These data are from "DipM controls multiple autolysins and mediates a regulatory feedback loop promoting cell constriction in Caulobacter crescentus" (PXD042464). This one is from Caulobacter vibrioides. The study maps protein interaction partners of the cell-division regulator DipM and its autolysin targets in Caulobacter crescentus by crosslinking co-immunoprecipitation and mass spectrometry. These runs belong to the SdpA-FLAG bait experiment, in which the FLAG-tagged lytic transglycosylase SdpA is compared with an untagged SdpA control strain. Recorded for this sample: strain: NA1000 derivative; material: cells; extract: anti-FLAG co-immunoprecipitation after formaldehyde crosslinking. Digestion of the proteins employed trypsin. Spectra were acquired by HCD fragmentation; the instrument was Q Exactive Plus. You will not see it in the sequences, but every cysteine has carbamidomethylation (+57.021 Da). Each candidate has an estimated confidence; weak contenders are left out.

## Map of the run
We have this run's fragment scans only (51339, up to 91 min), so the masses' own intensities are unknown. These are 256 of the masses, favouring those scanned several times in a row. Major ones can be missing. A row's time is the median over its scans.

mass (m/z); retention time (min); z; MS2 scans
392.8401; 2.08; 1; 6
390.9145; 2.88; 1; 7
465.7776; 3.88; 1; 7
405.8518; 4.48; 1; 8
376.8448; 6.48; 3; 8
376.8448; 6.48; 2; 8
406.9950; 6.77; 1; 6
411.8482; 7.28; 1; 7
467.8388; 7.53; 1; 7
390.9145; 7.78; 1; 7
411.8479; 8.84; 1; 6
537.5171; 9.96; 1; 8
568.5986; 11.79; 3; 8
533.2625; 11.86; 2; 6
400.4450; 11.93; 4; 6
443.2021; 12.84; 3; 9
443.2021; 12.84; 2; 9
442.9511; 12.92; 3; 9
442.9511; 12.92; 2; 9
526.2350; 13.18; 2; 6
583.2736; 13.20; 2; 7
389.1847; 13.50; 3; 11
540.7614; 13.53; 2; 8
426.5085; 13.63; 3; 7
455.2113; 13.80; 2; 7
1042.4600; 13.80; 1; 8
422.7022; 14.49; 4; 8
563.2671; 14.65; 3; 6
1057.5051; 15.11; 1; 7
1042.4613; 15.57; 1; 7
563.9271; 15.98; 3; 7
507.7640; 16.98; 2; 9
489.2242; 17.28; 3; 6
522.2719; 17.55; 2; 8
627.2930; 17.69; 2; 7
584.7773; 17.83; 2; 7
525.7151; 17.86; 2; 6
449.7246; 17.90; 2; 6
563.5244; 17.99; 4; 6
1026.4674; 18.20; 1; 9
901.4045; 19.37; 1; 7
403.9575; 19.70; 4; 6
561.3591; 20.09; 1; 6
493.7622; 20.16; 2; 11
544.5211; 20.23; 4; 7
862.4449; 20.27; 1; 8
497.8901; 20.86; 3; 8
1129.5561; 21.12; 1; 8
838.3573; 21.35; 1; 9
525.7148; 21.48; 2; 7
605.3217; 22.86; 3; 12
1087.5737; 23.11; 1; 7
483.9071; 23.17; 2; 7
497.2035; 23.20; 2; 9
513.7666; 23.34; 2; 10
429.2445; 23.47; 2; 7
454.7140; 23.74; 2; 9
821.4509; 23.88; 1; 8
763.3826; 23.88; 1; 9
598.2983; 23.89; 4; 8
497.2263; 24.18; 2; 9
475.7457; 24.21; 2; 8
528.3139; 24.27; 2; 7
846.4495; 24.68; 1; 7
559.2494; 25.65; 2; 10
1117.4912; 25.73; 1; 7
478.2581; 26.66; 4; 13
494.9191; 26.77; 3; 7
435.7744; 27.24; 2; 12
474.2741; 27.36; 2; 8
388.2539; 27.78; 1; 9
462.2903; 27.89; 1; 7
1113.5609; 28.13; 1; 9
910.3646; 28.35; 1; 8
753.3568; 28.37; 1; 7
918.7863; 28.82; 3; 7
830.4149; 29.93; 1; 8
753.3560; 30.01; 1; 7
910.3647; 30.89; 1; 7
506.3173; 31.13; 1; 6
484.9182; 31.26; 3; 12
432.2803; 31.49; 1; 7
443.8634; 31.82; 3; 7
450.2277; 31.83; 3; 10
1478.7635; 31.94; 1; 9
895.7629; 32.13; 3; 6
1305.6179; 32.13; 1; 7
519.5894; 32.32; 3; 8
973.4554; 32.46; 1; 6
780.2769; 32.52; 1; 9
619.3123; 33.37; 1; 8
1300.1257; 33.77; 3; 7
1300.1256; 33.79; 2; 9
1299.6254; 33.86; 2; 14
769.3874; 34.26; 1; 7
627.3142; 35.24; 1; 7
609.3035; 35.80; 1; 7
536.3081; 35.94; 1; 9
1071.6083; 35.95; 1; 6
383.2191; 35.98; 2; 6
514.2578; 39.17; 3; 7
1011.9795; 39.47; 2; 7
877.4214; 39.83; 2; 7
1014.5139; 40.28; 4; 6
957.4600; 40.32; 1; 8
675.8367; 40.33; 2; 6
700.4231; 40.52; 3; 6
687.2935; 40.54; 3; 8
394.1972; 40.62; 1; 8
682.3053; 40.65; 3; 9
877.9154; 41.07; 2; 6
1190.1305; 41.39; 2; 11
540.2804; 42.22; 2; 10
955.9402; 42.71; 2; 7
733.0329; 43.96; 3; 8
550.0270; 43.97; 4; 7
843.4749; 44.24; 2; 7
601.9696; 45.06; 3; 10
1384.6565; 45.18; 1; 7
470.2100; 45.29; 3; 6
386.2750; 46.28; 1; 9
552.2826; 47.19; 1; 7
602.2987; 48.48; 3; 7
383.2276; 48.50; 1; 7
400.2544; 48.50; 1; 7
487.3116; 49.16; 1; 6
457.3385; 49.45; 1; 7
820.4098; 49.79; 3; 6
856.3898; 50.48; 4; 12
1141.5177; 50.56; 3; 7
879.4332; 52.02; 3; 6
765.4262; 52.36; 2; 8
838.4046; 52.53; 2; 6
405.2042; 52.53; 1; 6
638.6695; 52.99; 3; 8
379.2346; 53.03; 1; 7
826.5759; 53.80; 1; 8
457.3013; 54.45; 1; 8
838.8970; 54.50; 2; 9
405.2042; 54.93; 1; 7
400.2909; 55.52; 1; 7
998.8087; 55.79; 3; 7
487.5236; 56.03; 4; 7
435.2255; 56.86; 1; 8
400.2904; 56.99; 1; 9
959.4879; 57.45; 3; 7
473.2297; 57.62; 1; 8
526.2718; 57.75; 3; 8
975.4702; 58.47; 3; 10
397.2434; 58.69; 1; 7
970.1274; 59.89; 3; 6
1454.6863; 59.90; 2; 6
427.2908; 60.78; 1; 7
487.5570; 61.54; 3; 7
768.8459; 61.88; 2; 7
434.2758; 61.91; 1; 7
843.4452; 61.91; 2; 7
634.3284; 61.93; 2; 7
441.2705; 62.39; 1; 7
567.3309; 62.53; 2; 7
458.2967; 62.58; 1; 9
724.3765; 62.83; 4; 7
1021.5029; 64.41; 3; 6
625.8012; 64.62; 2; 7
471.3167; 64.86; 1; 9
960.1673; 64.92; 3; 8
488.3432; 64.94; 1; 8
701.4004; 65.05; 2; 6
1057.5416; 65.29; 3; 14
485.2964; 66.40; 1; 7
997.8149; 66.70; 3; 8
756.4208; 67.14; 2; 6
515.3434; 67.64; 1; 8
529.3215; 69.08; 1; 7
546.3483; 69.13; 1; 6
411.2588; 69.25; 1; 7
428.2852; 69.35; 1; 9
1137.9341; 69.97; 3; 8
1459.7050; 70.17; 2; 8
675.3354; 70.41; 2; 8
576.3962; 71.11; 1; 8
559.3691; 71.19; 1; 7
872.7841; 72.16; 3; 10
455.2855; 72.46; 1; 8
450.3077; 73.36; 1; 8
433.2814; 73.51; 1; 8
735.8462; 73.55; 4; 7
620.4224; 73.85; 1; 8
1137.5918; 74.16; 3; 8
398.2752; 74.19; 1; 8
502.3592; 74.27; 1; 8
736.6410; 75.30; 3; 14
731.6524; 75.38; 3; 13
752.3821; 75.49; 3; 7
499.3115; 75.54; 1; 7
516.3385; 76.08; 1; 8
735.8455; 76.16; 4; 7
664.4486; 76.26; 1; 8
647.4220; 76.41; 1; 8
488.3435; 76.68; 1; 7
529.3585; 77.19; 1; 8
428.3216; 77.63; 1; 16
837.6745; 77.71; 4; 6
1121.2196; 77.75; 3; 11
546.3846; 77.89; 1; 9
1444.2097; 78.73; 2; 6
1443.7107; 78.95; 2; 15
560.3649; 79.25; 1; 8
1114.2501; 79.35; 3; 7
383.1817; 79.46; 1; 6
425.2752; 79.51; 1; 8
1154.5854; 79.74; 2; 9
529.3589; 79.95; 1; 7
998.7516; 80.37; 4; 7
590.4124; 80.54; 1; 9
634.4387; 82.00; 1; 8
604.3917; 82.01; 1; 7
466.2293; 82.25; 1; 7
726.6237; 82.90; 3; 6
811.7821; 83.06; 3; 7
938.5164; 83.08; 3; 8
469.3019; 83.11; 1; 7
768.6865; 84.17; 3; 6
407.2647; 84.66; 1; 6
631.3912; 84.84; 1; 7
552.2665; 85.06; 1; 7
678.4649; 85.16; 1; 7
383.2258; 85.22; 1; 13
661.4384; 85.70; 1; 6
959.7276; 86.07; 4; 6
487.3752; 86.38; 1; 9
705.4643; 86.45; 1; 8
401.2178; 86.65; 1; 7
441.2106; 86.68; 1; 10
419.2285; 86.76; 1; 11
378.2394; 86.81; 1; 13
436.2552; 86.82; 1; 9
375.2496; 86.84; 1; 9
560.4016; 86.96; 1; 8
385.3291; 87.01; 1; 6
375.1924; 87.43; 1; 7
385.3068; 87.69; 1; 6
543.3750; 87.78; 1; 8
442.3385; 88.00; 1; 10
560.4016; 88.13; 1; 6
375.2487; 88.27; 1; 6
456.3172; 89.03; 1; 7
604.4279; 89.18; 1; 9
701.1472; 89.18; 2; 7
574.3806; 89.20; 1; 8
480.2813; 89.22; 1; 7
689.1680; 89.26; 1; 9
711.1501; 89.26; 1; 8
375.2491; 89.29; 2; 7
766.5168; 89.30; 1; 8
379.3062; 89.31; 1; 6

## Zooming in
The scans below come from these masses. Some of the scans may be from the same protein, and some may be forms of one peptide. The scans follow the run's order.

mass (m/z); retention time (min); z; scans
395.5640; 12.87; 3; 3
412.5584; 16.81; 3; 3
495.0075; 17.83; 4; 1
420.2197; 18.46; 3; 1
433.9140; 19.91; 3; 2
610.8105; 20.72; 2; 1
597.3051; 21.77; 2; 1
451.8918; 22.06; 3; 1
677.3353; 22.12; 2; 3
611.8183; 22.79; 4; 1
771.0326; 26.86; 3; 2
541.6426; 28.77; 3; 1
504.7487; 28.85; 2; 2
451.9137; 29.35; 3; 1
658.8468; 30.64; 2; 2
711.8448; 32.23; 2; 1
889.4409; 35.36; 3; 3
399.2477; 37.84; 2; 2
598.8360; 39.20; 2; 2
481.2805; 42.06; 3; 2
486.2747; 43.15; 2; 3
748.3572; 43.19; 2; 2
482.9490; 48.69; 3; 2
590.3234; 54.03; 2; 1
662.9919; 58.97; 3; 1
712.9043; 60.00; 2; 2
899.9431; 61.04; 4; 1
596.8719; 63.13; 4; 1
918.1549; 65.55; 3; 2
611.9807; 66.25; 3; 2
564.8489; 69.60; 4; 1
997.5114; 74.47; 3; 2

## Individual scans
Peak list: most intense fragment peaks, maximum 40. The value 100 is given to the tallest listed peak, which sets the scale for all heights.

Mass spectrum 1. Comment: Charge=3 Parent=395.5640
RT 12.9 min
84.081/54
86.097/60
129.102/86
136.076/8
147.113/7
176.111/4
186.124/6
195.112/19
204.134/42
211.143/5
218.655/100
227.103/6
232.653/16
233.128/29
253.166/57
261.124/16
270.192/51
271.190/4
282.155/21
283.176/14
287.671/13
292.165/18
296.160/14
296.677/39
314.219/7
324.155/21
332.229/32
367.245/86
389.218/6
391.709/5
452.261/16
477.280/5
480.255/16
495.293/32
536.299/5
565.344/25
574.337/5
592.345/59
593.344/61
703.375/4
First choice: IRPPEPYKGK
Assignment confidence: 0.99
Alternatives: none
Source protein: Large ribosomal subunit protein uL6 (rplF, B8H4E9)
Fragment matches: 84.081: imm K-NH3 | 86.097: imm L/I | 129.102: y1-H2O | 136.076: imm Y | 147.113: y1 | 186.124: y2-H2O | 195.112: int(PP) | 204.134: y2 | 227.103: int(PE) | 232.653: b4(2+) | 233.128: int(PY-CO) | 253.166: b2-NH3 | 261.124: int(PY) | 270.192: b2 | 292.165: int(YK) | 296.677: y5(2+) | 314.219: y3-H2O | 324.155: int(PPE) | 332.229: y3 | 367.245: b3 | 389.218: int(PYK) | 477.280: y4-H2O | 480.255: int(RPPE) | 495.293: y4 | 536.299: y9(2+) | 565.344: a5 | 592.345: y5 | 593.344: b5 | 703.375: y6-H2O

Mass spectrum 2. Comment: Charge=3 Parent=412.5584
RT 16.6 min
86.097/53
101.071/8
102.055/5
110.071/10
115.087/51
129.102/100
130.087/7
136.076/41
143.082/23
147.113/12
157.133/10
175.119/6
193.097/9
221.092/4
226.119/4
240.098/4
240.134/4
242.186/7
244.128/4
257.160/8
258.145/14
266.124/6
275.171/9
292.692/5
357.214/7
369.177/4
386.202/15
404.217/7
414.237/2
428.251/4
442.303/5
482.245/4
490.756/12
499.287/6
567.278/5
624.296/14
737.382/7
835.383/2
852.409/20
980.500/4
First choice: AAIKDIGYEQK
Assignment confidence: 0.99
Alternatives: none
Source protein: Methionine adenosyltransferase (metK, A0A0H3C5U2)
Fragment matches: 86.097: imm L/I | 101.071: imm Q | 102.055: imm E | 115.087: a2 | 129.102: y1-H2O | 130.087: y1-NH3 | 136.076: imm Y | 143.082: b2 | 147.113: y1 | 193.097: int(GY-CO) | 221.092: int(GY) | 242.186: int(IK) | 244.128: int(KD) | 257.160: y2-H2O | 258.145: y2-NH3 | 275.171: y2 | 357.214: int(IKD) | 386.202: y3-H2O | 404.217: y3 | 414.237: int(KDIG) | 428.251: int(AIKD) | 482.245: y8-NH3(2+) | 490.756: y8(2+) | 499.287: b5 | 567.278: y4 | 624.296: y5 | 737.382: y6 | 835.383: y7-NH3 | 852.409: y7 | 980.500: y8

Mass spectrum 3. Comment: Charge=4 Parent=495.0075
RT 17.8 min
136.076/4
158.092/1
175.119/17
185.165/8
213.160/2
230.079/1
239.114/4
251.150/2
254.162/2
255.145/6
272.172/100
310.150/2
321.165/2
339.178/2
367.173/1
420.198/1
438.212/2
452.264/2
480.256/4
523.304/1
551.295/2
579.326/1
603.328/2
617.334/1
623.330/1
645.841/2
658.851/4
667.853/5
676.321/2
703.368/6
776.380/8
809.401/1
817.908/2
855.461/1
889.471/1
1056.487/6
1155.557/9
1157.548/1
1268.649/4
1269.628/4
First choice: AGATHLVCGRPITAANDPR
Assignment confidence: 0.90
Alternatives: none
Source protein: Orotidine 5'-phosphate decarboxylase (pyrF, B8GXJ5)
Fragment matches: 158.092: y1-NH3 | 175.119: y1 | 185.165: int(LV-CO) | 213.160: int(LV) | 230.079: int(ND) | 239.114: int(TH) | 251.150: int(HL) | 254.162: y2-H2O | 255.145: y2-NH3 | 272.172: y2 | 310.150: int(ATH) | 367.173: int(GATH) | 420.198: b5-H2O | 438.212: b5 | 551.295: b6 | 617.334: b12(2+) | 658.851: b13-H2O(2+) | 667.853: b13(2+) | 703.368: b14(2+) | 889.471: y16(2+)

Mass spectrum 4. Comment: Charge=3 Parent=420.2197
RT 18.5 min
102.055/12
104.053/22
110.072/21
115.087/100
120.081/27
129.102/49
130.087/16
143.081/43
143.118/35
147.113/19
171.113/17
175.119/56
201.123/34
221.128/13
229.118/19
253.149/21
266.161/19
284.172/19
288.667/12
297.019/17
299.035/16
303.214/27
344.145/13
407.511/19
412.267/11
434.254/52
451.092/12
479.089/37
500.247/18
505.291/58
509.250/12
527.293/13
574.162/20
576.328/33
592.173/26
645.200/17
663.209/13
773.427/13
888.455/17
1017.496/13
First choice: AAVEDFVDKHK
Assignment confidence: 0.99
Alternatives: none
Source protein: Peptide chain release factor 3 (prfC, A0A0H3C769)
Fragment matches: 102.055: imm E | 110.072: imm H | 115.087: a2 | 120.081: imm F | 129.102: y1-H2O | 130.087: y1-NH3 | 143.081: b2 | 147.113: y1 | 266.161: y2-H2O | 284.172: y2 | 344.145: int(VED) | 412.267: y3 | 500.247: y8-H2O(2+) | 509.250: y8(2+) | 527.293: y4 | 773.427: y6 | 888.455: y7 | 1017.496: y8

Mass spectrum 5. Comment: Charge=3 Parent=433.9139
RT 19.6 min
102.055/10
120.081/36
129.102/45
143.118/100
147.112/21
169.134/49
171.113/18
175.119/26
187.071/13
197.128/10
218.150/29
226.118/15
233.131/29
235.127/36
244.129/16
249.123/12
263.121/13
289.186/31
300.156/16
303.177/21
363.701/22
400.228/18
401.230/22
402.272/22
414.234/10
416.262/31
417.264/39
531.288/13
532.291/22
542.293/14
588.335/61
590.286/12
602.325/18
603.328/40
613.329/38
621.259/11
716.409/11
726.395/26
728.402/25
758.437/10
First choice: GIDKQAVGEIAAK
Assignment confidence: 0.99
Alternatives: none
Source protein: Large ribosomal subunit protein uL6 (rplF, B8H4E9)
Fragment matches: 102.055: imm E | 129.102: y1-H2O | 143.118: a2 | 147.112: y1 | 171.113: b2 | 218.150: y2 | 289.186: y3 | 300.156: int(GEI) | 402.272: y4 | 414.234: b4 | 542.293: b5 | 588.335: y6 | 613.329: b6 | 758.437: y8

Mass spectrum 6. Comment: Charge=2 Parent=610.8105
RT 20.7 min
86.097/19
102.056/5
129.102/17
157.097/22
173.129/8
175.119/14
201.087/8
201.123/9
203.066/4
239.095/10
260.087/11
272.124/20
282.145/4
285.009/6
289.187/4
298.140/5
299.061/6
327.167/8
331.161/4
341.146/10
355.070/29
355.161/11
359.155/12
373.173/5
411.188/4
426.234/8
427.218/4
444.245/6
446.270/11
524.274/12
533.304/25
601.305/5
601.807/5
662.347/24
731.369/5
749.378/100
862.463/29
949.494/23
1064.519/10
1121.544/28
First choice: VGDSLSESGTLR
Assignment confidence: 0.99
Alternatives: none
Source protein: Peptide chain release factor 3 (prfC, A0A0H3C769)
Fragment matches: 86.097: imm L/I | 102.056: imm E | 129.102: a2 | 157.097: b2 | 173.129: int(SL-CO) | 175.119: y1 | 201.123: int(SL) | 203.066: int(DS) | 260.087: int(GDS) | 272.124: b3 | 331.161: a4 | 341.146: b4-H2O | 359.155: b4 | 373.173: int(GDSL) | 446.270: y4 | 533.304: y5 | 601.807: p-H2O(2+) | 662.347: y6 | 731.369: y7-H2O | 749.378: y7 | 862.463: y8 | 949.494: y9 | 1064.519: y10 | 1121.544: y11

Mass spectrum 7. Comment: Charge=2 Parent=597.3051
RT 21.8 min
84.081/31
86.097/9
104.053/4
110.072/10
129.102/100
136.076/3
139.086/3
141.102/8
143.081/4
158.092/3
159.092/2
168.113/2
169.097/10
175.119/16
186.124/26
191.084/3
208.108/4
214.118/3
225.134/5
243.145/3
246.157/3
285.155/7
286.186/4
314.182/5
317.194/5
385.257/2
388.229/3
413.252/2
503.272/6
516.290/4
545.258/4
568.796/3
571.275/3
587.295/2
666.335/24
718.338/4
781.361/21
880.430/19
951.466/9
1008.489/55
First choice: GKGAVDYWAAR
Assignment confidence: 0.99
Alternatives: none
Source protein: Large ribosomal subunit protein uL16 (rplP, B8H4E1)
Fragment matches: 84.081: imm K-NH3 | 136.076: imm Y | 143.081: int(AA) | 158.092: y1-NH3 | 159.092: imm W | 168.113: b2-H2O | 169.097: b2-NH3 | 175.119: y1 | 186.124: b2 | 225.134: b3-H2O | 243.145: b3 | 246.157: y2 | 286.186: a4 | 314.182: b4 | 317.194: y3 | 385.257: a5 | 413.252: b5 | 503.272: y4 | 568.796: y10(2+) | 666.335: y5 | 781.361: y6 | 880.430: y7 | 951.466: y8 | 1008.489: y9

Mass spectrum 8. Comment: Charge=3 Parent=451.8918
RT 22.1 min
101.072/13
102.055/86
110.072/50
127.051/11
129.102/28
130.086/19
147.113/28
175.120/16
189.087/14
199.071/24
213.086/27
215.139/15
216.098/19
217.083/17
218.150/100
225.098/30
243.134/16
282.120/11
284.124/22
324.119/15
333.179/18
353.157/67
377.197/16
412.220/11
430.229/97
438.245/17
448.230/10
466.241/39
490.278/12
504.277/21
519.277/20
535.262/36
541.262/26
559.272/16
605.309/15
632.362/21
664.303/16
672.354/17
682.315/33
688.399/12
First choice: HSGALSELEPDAK
Assignment confidence: 0.99
Alternatives: none
Source protein: Methionine adenosyltransferase (metK, A0A0H3C5U2)
Fragment matches: 102.055: imm E | 110.072: imm H | 129.102: y1-H2O | 130.086: y1-NH3 | 147.113: y1 | 189.087: int(SE-CO) | 199.071: int(SE-H2O) | 213.086: int(PD) | 215.139: int(EL-CO) | 216.098: int(SGA) | 217.083: int(SE) | 218.150: y2 | 225.098: b2 | 243.134: int(EL) | 282.120: b3 | 284.124: int(PDA) | 333.179: y3 | 353.157: b4 | 377.197: y11(3+) | 412.220: y4-H2O | 430.229: y4 | 438.245: a5 | 448.230: b5-H2O | 466.241: b5 | 535.262: b6-H2O | 541.262: y5-H2O | 559.272: y5 | 664.303: b7-H2O | 672.354: y6 | 682.315: b7

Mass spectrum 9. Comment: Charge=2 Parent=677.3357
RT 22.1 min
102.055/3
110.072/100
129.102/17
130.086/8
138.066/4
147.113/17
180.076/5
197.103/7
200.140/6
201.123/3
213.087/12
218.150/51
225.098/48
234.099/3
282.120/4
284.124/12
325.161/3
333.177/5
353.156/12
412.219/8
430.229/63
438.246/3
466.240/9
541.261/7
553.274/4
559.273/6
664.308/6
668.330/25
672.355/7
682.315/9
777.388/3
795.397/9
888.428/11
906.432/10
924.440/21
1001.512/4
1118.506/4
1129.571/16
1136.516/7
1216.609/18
Same neutral mass as scan 8, at another charge and at about the same time. Shared peaks include that scan's b5, b7, y1, y2, y3, y4, y5 and y6.
First choice: HSGALSELEPDAK
Assignment confidence: 0.99
Alternatives: none
Source protein: Methionine adenosyltransferase (metK, A0A0H3C5U2)
Fragment matches: 102.055: imm E | 110.072: imm H | 129.102: y1-H2O | 130.086: y1-NH3 | 147.113: y1 | 197.103: a2 | 200.140: y2-H2O | 201.123: y2-NH3 | 213.087: int(PD) | 218.150: y2 | 225.098: b2 | 282.120: b3 | 284.124: int(PDA) | 325.161: a4 | 333.177: y3 | 353.156: b4 | 412.219: y4-H2O | 430.229: y4 | 438.246: a5 | 466.240: b5 | 541.261: y5-H2O | 553.274: b6 | 559.273: y5 | 664.308: b7-H2O | 668.330: p-H2O(2+) | 672.355: y6 | 682.315: b7 | 777.388: b8-H2O | 795.397: b8 | 888.428: y8 | 906.432: b9-H2O | 924.440: b9 | 1001.512: y9 | 1118.506: b11-H2O | 1129.571: y11 | 1136.516: b11 | 1216.609: y12

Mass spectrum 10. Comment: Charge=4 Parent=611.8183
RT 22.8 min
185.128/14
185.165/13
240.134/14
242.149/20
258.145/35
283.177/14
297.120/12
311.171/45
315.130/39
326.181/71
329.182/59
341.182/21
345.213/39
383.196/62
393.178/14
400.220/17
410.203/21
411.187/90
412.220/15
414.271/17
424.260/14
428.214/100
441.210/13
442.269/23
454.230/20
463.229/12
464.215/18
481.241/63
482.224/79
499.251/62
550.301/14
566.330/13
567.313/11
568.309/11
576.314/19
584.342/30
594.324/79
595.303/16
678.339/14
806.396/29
First choice: KIIVDTYGGAAPHGGGAFSGKDPTK
Assignment confidence: 0.60
Alternatives: none
Source protein: Methionine adenosyltransferase (metK, A0A0H3C5U2), if the peptide is right
Fragment matches: 345.213: y3 | 678.339: y14(2+) | 806.396: y18(2+)

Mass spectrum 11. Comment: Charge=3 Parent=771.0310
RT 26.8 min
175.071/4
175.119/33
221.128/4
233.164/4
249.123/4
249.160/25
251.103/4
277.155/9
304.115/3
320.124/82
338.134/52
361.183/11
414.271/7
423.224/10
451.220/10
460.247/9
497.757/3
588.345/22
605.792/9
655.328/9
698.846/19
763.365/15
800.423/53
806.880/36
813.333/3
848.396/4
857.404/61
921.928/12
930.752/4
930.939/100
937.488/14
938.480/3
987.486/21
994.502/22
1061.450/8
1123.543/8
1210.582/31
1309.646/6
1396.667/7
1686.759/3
First choice: SSYIFTSESVSEGHPDKVADR
Assignment confidence: 0.99
Alternatives: none
Source protein: Methionine adenosyltransferase (metK, A0A0H3C5U2)
Fragment matches: 175.071: b2 | 175.119: y1 | 221.128: int(FT-CO) | 249.123: int(FT) | 249.160: int(YI-CO) | 251.103: int(SY) | 277.155: int(YI) | 304.115: int(SES) | 320.124: b3-H2O | 338.134: b3 | 361.183: y3 | 423.224: a4 | 451.220: b4 | 460.247: y4 | 497.757: y9(2+) | 588.345: y5 | 605.792: y11(2+) | 655.328: y12(2+) | 698.846: y13(2+) | 763.365: y14(2+) | 800.423: y7 | 806.880: y15(2+) | 848.396: y16-H2O(2+) | 857.404: y16(2+) | 921.928: y17-H2O(2+) | 930.939: y17(2+) | 937.488: y8 | 987.486: y18(2+) | 994.502: y9 | 1123.543: y10 | 1210.582: y11 | 1309.646: y12 | 1396.667: y13

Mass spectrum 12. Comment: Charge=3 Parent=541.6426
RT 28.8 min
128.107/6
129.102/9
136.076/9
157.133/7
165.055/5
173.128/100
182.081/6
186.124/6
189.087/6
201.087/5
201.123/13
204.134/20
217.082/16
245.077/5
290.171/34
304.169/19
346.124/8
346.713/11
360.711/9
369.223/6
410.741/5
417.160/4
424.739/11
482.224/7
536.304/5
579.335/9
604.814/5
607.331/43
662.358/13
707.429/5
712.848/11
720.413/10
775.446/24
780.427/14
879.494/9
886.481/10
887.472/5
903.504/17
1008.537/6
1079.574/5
First choice: AIREHLQLNRPIY
Assignment confidence: 0.90
Alternatives: none
Source protein: Methionine adenosyltransferase (metK, A0A0H3C5U2)
Fragment matches: 136.076: imm Y | 157.133: a2 | 182.081: y1 | 304.169: b5(2+) | 360.711: b6(2+) | 424.739: b7(2+) | 579.335: a5 | 607.331: b5 | 662.358: y5 | 720.413: b6 | 775.446: y6 | 886.481: y7-NH3 | 903.504: y7

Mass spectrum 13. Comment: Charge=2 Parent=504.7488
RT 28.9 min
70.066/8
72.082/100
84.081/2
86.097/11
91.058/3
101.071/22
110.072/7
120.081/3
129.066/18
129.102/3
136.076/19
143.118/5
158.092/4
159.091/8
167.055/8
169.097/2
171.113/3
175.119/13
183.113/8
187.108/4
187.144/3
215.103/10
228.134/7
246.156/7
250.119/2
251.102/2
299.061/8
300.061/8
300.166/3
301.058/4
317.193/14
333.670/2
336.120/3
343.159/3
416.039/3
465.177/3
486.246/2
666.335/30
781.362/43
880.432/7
Against scan 7, the neutral mass is about 185.11 Da lighter. The peaks in common include scan 7's y1, y2, y3, y5, y6 and y7. Moved by the same mass: scan 7's b4 to 129.066 (b2 here), b5 to 228.134 (b3 here).
First choice: GAVDYWAAR
Assignment confidence: 0.99
Alternatives: none
Source protein: Large ribosomal subunit protein uL16 (rplP, B8H4E1)
Fragment matches: 72.082: imm V | 101.071: a2 | 129.066: b2 | 136.076: imm Y | 143.118: int(AV-CO) | 158.092: y1-NH3 | 159.091: imm W | 171.113: int(AV) | 175.119: y1 | 187.108: int(VD-CO) | 215.103: int(VD) | 228.134: b3 | 246.156: y2 | 300.166: y3-NH3 | 317.193: y3 | 333.670: y5(2+) | 343.159: b4 | 465.177: int(DYW) | 486.246: y4-NH3 | 666.335: y5 | 781.362: y6 | 880.432: y7

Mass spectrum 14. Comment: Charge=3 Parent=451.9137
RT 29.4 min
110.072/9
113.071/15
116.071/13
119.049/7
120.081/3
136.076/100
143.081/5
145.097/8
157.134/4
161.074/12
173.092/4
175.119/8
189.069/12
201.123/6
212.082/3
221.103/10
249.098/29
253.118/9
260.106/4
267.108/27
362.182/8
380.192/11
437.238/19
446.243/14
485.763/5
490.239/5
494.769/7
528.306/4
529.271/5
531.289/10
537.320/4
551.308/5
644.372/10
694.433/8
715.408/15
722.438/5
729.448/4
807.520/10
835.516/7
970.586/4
First choice: EHLQLNRPIYA
Assignment confidence: 0.99
Alternatives: none
Source protein: Methionine adenosyltransferase (metK, A0A0H3C5U2)
Fragment matches: 110.072: imm H | 136.076: imm Y | 249.098: b2-H2O | 253.118: y2 | 267.108: b2 | 362.182: b3-H2O | 380.192: b3 | 437.238: b7-H2O(2+) | 446.243: b7(2+) | 485.763: b8-H2O(2+) | 490.239: b4-H2O | 494.769: b8(2+) | 551.308: b9(2+)

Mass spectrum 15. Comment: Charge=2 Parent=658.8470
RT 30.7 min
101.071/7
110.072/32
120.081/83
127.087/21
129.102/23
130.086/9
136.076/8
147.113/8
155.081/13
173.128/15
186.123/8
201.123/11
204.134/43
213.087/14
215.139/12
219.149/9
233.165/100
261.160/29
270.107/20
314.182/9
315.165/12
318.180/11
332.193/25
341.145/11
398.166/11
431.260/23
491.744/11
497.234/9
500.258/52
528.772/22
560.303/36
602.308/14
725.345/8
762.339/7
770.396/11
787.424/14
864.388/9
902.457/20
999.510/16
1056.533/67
First choice: IFGPDQVEVQGK
Assignment confidence: 0.99
Alternatives: none
Source protein: LexA repressor (lexA, Q9A724)
Fragment matches: 101.071: imm Q | 120.081: imm F | 127.087: int(GP-CO) | 129.102: y1-H2O | 130.086: y1-NH3 | 147.113: y1 | 155.081: int(GP) | 186.123: y2-H2O | 204.134: y2 | 213.087: int(PD) | 233.165: a2 | 261.160: b2 | 270.107: int(GPD) | 314.182: y3-H2O | 315.165: y3-NH3 | 318.180: b3 | 332.193: y3 | 341.145: int(PDQ) | 398.166: int(GPDQ) | 431.260: y4 | 491.744: y9-NH3(2+) | 500.258: y9(2+) | 528.772: y10(2+) | 560.303: y5 | 602.308: y11(2+) | 770.396: y7-NH3 | 787.424: y7 | 902.457: y8 | 999.510: y9 | 1056.533: y10

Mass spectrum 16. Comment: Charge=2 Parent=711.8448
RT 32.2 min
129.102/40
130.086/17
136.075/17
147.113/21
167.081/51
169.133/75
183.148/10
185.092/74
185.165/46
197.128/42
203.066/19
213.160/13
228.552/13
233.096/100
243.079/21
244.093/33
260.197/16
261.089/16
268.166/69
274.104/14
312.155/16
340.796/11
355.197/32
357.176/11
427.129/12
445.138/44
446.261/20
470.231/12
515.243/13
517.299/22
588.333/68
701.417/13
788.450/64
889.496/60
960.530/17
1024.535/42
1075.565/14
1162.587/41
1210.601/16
First choice: EMSDATSIAAGELK
Assignment confidence: 0.99
Alternatives: none
Source protein: SIMPL family protein (CCNA_02378, A0A0H3CAI1)
Fragment matches: 129.102: y1-H2O | 130.086: y1-NH3 | 147.113: y1 | 203.066: int(SD) | 233.096: a2 | 243.079: b2-H2O | 260.197: y2 | 261.089: b2 | 274.104: int(SDA) | 445.138: b4-H2O | 446.261: y4 | 517.299: y5 | 588.333: y6 | 701.417: y7 | 788.450: y8 | 889.496: y9 | 960.530: y10 | 1075.565: y11 | 1162.587: y12

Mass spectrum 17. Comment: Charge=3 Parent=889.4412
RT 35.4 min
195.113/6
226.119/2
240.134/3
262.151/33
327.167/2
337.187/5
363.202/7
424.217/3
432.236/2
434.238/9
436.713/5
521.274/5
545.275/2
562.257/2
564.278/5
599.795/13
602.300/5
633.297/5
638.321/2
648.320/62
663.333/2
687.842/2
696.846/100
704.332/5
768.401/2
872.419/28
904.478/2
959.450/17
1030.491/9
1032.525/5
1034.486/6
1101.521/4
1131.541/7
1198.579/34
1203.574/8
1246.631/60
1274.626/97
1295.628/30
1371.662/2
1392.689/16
First choice: GAFRPQVFEGGGAPPPAASPAAAANDSR
Assignment confidence: 0.99
Alternatives: none
Source protein: LexA repressor (lexA, Q9A724)
Fragment matches: 195.113: int(PP) | 226.119: int(PQ) | 240.134: int(PAA) | 262.151: y2 | 327.167: int(PAAS) | 337.187: int(PPAA) | 363.202: int(APPP) | 424.217: int(PPAAS) | 432.236: b4 | 434.238: int(PPPAA) | 436.713: y9(2+) | 521.274: int(PPPAAS) | 545.275: b10(2+) | 562.257: y5 | 599.795: y13(2+) | 602.300: b12(2+) | 633.297: y6 | 648.320: y14(2+) | 687.842: y15-H2O(2+) | 696.846: y15(2+) | 704.332: y7 | 872.419: y9 | 959.450: y10 | 1030.491: y11 | 1032.525: b9 | 1101.521: y12 | 1198.579: y13 | 1203.574: b12 | 1246.631: a13 | 1274.626: b13 | 1295.628: y14 | 1371.662: b14 | 1392.689: y15

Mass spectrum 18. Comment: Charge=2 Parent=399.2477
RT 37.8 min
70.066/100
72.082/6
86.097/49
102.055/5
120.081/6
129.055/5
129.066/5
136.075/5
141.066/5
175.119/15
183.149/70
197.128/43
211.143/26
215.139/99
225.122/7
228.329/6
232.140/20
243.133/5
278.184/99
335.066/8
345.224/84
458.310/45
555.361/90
First choice: ELPILGR
Assignment confidence: 0.99
Alternatives: none
Source protein: LexA repressor (lexA, Q9A724)
Fragment matches: 70.066: imm P | 86.097: imm L/I | 102.055: a1 | 175.119: y1 | 183.149: int(LP-CO) | 211.143: int(LP) | 215.139: a2 | 225.122: b2-H2O | 232.140: y2 | 243.133: b2 | 278.184: y5(2+) | 345.224: y3 | 458.310: y4 | 555.361: y5

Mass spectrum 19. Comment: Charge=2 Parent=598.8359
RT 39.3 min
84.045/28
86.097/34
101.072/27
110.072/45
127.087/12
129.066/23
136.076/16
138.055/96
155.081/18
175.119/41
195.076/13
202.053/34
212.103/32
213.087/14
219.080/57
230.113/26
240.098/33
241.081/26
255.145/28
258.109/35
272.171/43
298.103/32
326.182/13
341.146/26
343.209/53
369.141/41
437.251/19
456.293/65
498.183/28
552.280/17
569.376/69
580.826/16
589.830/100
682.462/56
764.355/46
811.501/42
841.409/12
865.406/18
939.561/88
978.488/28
First choice: QEGAELLLAPR
Assignment confidence: 0.99
Alternatives: none
Source protein: Large ribosomal subunit protein uL6 (rplF, B8H4E9)
Fragment matches: 84.045: imm E-H2O | 86.097: imm L/I | 101.072: a1 | 129.066: int(GA) | 175.119: y1 | 230.113: a2 | 240.098: b2-H2O | 241.081: b2-NH3 | 255.145: y2-NH3 | 258.109: b2 | 272.171: y2 | 298.103: b3-NH3 | 326.182: y3-NH3 | 343.209: y3 | 369.141: b4-NH3 | 456.293: y4 | 498.183: b5-NH3 | 569.376: y5 | 589.830: p-H2O(2+) | 682.462: y6 | 811.501: y7 | 939.561: y9

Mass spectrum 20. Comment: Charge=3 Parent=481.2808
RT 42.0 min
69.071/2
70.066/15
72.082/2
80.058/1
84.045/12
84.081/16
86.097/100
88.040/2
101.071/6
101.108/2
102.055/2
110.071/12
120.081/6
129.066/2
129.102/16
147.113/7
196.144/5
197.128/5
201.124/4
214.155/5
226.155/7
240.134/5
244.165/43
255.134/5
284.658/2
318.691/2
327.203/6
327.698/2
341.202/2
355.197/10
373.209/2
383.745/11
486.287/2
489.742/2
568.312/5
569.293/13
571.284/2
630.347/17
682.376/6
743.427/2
First choice: QLTKDILGSLEPK
Assignment confidence: 0.99
Alternatives: none
Source protein: Methionine adenosyltransferase (metK, A0A0H3C5U2)
Fragment matches: 70.066: imm P | 84.045: imm E-H2O | 84.081: imm K-NH3 | 86.097: imm L/I | 88.040: imm D | 101.071: a1 | 101.108: imm K | 102.055: imm E | 129.102: y1-H2O | 147.113: y1 | 201.124: int(SL) | 214.155: a2 | 226.155: y2-H2O | 244.165: y2 | 284.658: b5-H2O(2+) | 341.202: b6-H2O(2+) | 355.197: y3-H2O | 373.209: y3 | 486.287: y4 | 568.312: b5-H2O | 569.293: b5-NH3 | 630.347: y6 | 682.376: b6-NH3 | 743.427: y7

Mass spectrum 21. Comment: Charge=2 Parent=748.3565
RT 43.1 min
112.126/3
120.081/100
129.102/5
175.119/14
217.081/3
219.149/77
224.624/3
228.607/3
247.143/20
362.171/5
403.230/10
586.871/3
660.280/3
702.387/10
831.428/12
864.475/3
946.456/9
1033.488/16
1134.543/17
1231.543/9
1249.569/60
First choice: FVDTSDEWIVER
Assignment confidence: 0.99
Alternatives: none
Source protein: Beta-ketoacyl-[acyl-carrier-protein] synthase III (fabH, Q9A8I4)
Fragment matches: 120.081: imm F | 175.119: y1 | 217.081: int(DT) | 219.149: a2 | 247.143: b2 | 362.171: b3 | 403.230: y3 | 702.387: y5 | 831.428: y6 | 946.456: y7 | 1033.488: y8 | 1134.543: y9 | 1231.543: y10-H2O | 1249.569: y10

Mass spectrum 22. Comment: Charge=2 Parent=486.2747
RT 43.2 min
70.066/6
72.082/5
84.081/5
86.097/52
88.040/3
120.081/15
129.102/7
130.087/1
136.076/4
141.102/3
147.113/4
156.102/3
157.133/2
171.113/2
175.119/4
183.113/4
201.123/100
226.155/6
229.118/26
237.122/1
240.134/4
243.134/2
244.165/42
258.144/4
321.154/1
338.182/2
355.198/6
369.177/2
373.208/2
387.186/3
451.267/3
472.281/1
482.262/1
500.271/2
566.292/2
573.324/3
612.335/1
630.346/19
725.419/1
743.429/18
Relative to scan 20, the neutral mass is about 470.29 Da lighter. Recurring here: scan 20's y1, y2, y3, y6 and y7.
First choice: DILGSLEPK
Assignment confidence: 0.99
Alternatives: none
Source protein: Methionine adenosyltransferase (metK, A0A0H3C5U2)
Fragment matches: 70.066: imm P | 84.081: imm K-NH3 | 86.097: imm L/I | 88.040: a1 | 129.102: y1-H2O | 130.087: y1-NH3 | 147.113: y1 | 171.113: int(LG) | 201.123: a2 | 226.155: y2-H2O | 229.118: b2 | 240.134: int(LGS-H2O) | 243.134: int(LE) | 244.165: y2 | 258.144: int(LGS) | 355.198: y3-H2O | 373.208: y3 | 387.186: int(GSLE) | 573.324: y5 | 612.335: y6-H2O | 630.346: y6 | 725.419: y7-H2O | 743.429: y7

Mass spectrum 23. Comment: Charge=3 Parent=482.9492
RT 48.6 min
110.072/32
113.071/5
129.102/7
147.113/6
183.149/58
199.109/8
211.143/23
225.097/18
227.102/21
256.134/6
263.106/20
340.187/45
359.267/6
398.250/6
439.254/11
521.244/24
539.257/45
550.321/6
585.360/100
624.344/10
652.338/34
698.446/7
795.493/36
First choice: HSTVGGLPLPELVK
Assignment confidence: 0.99
Alternatives: none
Source protein: Malate dehydrogenase (mdh, B8GVT2)
Fragment matches: 110.072: imm H | 129.102: y1-H2O | 147.113: y1 | 183.149: int(LP-CO) | 199.109: int(PE-CO) | 211.143: int(LP) | 225.097: b2 | 227.102: int(PE) | 340.187: int(LPE) | 359.267: y3 | 398.250: y7(2+) | 439.254: int(PELV) | 521.244: b6-H2O | 539.257: b6 | 550.321: int(PLPEL) | 585.360: y5 | 624.344: a7 | 652.338: b7 | 698.446: y6 | 795.493: y7

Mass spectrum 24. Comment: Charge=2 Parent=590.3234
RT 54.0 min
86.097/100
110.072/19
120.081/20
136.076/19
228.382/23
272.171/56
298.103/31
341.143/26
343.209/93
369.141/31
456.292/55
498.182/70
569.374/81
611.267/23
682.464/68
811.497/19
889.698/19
Relative to scan 19, this peptide measures about 17.03 Da lighter. The peaks in common include that scan's y2, y3, y4, y5, y6 and y7.
First choice: [-17.0265]-QEGAELLLAPR
Assignment confidence: 0.99
Alternatives: none
Source protein: Large ribosomal subunit protein uL6 (rplF, B8H4E9)
Fragment matches: 86.097: imm L/I | 272.171: y2 | 298.103: b3 | 341.143: a4 | 343.209: y3 | 369.141: b4 | 456.292: y4 | 498.182: b5 | 569.374: y5 | 611.267: b6 | 682.464: y6 | 811.497: y7

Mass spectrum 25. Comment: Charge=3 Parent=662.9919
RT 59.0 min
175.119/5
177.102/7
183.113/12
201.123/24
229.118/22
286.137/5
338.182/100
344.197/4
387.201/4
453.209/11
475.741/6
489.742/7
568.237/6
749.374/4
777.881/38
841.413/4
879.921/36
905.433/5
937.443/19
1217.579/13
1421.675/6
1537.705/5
First choice: LDGFGFIEAVRVDDDYR
Assignment confidence: 0.99
Alternatives: none
Source protein: Chemotaxis receiver domain protein cheYI (cheYI, A0A0H3C4N9)
Fragment matches: 175.119: y1 | 201.123: a2 | 229.118: b2 | 286.137: b3 | 338.182: y2 | 453.209: y3 | 568.237: y4 | 749.374: y12(2+) | 777.881: y13(2+) | 879.921: y15(2+) | 937.443: y16(2+)

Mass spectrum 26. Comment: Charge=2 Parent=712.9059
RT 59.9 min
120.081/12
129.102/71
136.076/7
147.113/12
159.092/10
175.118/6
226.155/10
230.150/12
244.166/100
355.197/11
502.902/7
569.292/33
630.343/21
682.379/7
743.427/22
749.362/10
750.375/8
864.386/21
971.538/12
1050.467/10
Relative to scan 20, this peptide measures about 17.02 Da lighter. Shared peaks include scan 20's y1, y2, y6 and y7.
First choice: [-17.0265]-QLTKDILGSLEPK
Assignment confidence: 0.99
Alternatives: none
Source protein: Methionine adenosyltransferase (metK, A0A0H3C5U2)
Fragment matches: 129.102: y1-H2O | 147.113: y1 | 226.155: y2-H2O | 230.150: int(TK) | 244.166: y2 | 355.197: y3-H2O | 569.292: b5 | 630.343: y6 | 682.379: b6 | 743.427: y7 | 971.538: y9

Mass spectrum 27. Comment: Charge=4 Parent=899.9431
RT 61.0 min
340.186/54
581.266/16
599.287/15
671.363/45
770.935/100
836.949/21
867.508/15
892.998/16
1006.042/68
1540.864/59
First choice: GAGDQGIMFGYASTETPELMPATLQYSHNILKR
Assignment confidence: 0.60
Alternatives: none
Source protein: Methionine adenosyltransferase (metK, A0A0H3C5U2), if the peptide is right
Fragment matches: 340.186: int(PEL) | 581.266: b7-H2O | 599.287: b7 | 770.935: y13(2+) | 867.508: y7 | 892.998: y15(2+) | 1006.042: y17(2+) | 1540.864: y13

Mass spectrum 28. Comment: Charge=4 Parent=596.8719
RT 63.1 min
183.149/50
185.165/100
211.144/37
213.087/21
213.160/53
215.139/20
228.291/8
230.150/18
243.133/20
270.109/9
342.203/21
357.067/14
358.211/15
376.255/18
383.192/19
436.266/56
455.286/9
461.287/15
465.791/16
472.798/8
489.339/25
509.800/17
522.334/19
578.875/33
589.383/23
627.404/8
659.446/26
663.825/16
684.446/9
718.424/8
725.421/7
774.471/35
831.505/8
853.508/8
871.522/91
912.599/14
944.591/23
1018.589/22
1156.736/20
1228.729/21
First choice: VLELIKPHILPIFPDGLITKK
Assignment confidence: 0.99
Alternatives: none
Source protein: Methionine adenosyltransferase (metK, A0A0H3C5U2)
Fragment matches: 183.149: int(LP-CO) | 185.165: a2 | 211.144: int(LP) | 213.087: int(PD) | 213.160: b2 | 215.139: int(IT) | 230.150: int(TK) | 243.133: int(LE) | 270.109: int(PDG) | 342.203: b3 | 358.211: int(PIF) | 376.255: y3 | 383.192: int(PDGL) | 436.266: y8(2+) | 455.286: b4 | 461.287: int(PHIL) | 465.791: b8(2+) | 489.339: y4 | 509.800: y9(2+) | 522.334: b9(2+) | 578.875: b10(2+) | 627.404: b11(2+) | 659.446: y6 | 774.471: y7 | 853.508: y8-H2O | 871.522: y8 | 1018.589: y9 | 1156.736: b10 | 1228.729: y11

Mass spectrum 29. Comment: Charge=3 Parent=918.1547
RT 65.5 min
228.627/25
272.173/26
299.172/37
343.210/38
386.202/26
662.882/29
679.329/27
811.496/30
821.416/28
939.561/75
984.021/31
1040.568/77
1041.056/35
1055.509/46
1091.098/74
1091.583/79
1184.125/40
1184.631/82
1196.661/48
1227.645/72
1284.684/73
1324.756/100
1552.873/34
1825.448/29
Compared with scan 19, the neutral mass is about 1555.79 Da heavier. Shared peaks include scan 19's y2, y3, y7 and y9.
First choice: GQLSWTIADEVEVKQEGAELLLAPR
Assignment confidence: 0.99
Alternatives: none
Source protein: Large ribosomal subunit protein uL6 (rplF, B8H4E9)
Fragment matches: 272.173: y2 | 299.172: b3 | 343.210: y3 | 386.202: b4 | 662.882: y12(2+) | 811.496: y7 | 939.561: y9 | 984.021: y18(2+) | 1040.568: y19(2+) | 1091.098: y20(2+) | 1184.125: y21(2+) | 1184.631: y21(2+) isotope | 1196.661: y11 | 1227.645: y22(2+) | 1324.756: y12 | 1552.873: y14

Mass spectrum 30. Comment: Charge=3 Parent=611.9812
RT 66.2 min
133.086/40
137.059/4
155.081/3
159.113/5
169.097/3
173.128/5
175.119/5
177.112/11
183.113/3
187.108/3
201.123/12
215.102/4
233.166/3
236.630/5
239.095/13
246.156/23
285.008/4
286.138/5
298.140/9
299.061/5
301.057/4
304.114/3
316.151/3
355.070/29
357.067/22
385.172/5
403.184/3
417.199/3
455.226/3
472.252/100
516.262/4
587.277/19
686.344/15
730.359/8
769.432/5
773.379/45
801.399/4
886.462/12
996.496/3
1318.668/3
First choice: ISDTVVDAFLSVDPEAR
Assignment confidence: 0.99
Alternatives: none
Source protein: Methionine adenosyltransferase (metK, A0A0H3C5U2)
Fragment matches: 159.113: int(SV-CO) | 169.097: int(SV-H2O) | 173.128: a2 | 175.119: y1 | 183.113: b2-H2O | 187.108: int(SV) | 201.123: b2 | 215.102: int(VD) | 236.630: y4(2+) | 246.156: y2 | 286.138: int(VDA) | 298.140: b3-H2O | 304.114: int(SDT) | 316.151: b3 | 403.184: int(SDTV) | 417.199: b4 | 455.226: y4-NH3 | 472.252: y4 | 516.262: b5 | 587.277: y5 | 686.344: y6 | 730.359: b7 | 773.379: y7 | 801.399: b8 | 886.462: y8 | 1318.668: y12

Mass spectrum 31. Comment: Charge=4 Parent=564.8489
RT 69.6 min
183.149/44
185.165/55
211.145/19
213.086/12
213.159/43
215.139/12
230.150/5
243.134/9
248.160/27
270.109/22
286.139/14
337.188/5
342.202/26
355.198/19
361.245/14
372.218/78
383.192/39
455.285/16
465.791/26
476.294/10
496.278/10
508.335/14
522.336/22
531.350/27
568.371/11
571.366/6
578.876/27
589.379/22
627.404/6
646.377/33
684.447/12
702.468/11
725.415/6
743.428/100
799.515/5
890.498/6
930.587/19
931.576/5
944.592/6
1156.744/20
Against scan 28, this peptide measures about 128.09 Da lighter. The peaks in common include scan 28's b2, b3, b4, b8(2+), b9(2+), b10, b10(2+) and b11(2+). Shifted by that mass: that scan's y3 to 248.160 (y2 here), y4 to 361.245 (y3 here), y6 to 531.350 (y5 here), y7 to 646.377 (y6 here), y8 to 743.428 (y7 here).
First choice: VLELIKPHILPIFPDGLITK
Assignment confidence: 0.99
Alternatives: none
Source protein: Methionine adenosyltransferase (metK, A0A0H3C5U2)
Fragment matches: 183.149: int(LP-CO) | 185.165: a2 | 211.145: int(LP) | 213.086: int(PD) | 213.159: b2 | 215.139: int(IT) | 230.150: y2-H2O | 243.134: int(LE) | 248.160: y2 | 270.109: int(PDG) | 286.139: int(DGL) | 342.202: b3 | 361.245: y3 | 372.218: y7(2+) | 383.192: int(PDGL) | 455.285: b4 | 465.791: b8(2+) | 476.294: int(IKPH) | 496.278: int(PDGLI) | 522.336: b9(2+) | 531.350: y5 | 568.371: b5 | 578.876: b10(2+) | 627.404: b11(2+) | 646.377: y6 | 725.415: y7-H2O | 743.428: y7 | 890.498: y8 | 1156.744: b10

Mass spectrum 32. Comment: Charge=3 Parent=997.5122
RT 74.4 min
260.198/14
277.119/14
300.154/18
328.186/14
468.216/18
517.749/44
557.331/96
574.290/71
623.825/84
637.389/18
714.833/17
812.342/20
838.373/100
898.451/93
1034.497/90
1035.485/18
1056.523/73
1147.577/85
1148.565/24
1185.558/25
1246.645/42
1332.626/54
First choice: HSALQDGEPVIVLDAIFEGTPDEPEAIK
Assignment confidence: 0.90
Alternatives: none
Source protein: UDP-N-acetylenolpyruvoylglucosamine reductase (murB, B8H085)
Fragment matches: 260.198: y2 | 277.119: int(FE) | 300.154: int(LDA) | 328.186: int(VLD) | 468.216: b9(2+) | 517.749: b10(2+) | 557.331: y5 | 574.290: b11(2+) | 623.825: b12(2+) | 637.389: int(PVIVLD) | 838.373: b8 | 898.451: y8 | 1034.497: b10 | 1056.523: y10 | 1147.577: b11 | 1185.558: y11 | 1246.645: b12 | 1332.626: y12

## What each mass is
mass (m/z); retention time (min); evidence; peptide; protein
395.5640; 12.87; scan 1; IRPPEPYKGK; rplF
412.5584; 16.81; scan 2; AAIKDIGYEQK; metK
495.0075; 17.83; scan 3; AGATHLVCGRPITAANDPR; pyrF
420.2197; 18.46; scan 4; AAVEDFVDKHK; prfC
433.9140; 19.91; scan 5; GIDKQAVGEIAAK; rplF
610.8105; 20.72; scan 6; VGDSLSESGTLR; prfC
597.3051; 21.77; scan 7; GKGAVDYWAAR; rplP
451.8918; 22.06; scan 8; HSGALSELEPDAK; metK
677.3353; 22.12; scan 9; HSGALSELEPDAK; metK
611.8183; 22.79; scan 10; KIIVDTYGGAAPHGGGAFSGKDPTK (uncertain); metK, if the peptide is right
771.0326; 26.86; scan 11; SSYIFTSESVSEGHPDKVADR; metK
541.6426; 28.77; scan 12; AIREHLQLNRPIY; metK
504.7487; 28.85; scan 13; GAVDYWAAR; rplP
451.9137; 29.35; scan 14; EHLQLNRPIYA; metK
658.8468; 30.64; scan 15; IFGPDQVEVQGK; lexA
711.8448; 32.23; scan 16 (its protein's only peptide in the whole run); EMSDATSIAAGELK; SIMPL family protein (A0A0H3CAI1) (rests on one peptide)
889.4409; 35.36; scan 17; GAFRPQVFEGGGAPPPAASPAAAANDSR; lexA
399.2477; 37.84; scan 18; ELPILGR; lexA
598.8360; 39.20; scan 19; QEGAELLLAPR; rplF
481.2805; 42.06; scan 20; QLTKDILGSLEPK; metK
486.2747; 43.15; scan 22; DILGSLEPK; metK
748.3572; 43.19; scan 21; FVDTSDEWIVER; fabH
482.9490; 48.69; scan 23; HSTVGGLPLPELVK; mdh
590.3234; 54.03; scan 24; [-17.0265]-QEGAELLLAPR; rplF
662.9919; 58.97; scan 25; LDGFGFIEAVRVDDDYR; cheYI
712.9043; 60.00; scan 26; [-17.0265]-QLTKDILGSLEPK; metK
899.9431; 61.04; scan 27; GAGDQGIMFGYASTETPELMPATLQYSHNILKR (uncertain); metK, if the peptide is right
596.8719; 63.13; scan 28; VLELIKPHILPIFPDGLITKK; metK
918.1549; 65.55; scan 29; GQLSWTIADEVEVKQEGAELLLAPR; rplF
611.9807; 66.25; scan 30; ISDTVVDAFLSVDPEAR; metK
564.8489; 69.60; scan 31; VLELIKPHILPIFPDGLITK; metK
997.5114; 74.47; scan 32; HSALQDGEPVIVLDAIFEGTPDEPEAIK; murB

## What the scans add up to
- Scans 1, 5, 19, 24 and 29: 4 peptides of Large ribosomal subunit protein uL6 (rplF, B8H4E9). These scans cover residues 31-55, 135-147 and 151-160 of its 177 residues.
- Scans 2, 8, 9, 11, 12, 14, 20, 22, 26, 28, 30 and 31: 10 peptides of Methionine adenosyltransferase (metK, A0A0H3C5U2). These scans cover residues 4-41, 73-85, 88-98, 169-181, 220-240 and 361-374 of its 407 residues. Scans 10 and 27 may belong here too.
- Scans 4 and 6: 2 peptides of Peptide chain release factor 3 (prfC, A0A0H3C769). These scans cover residues 380-391 and 484-494 of its 534 residues.
- Scans 7 and 13: 2 peptides of Large ribosomal subunit protein uL16 (rplP, B8H4E1). These scans cover residues 86-96 of its 143 residues.
- Scans 15, 17 and 18: 3 peptides of LexA repressor (lexA, Q9A724). These scans cover residues 83-117 and 214-225 of its 234 residues.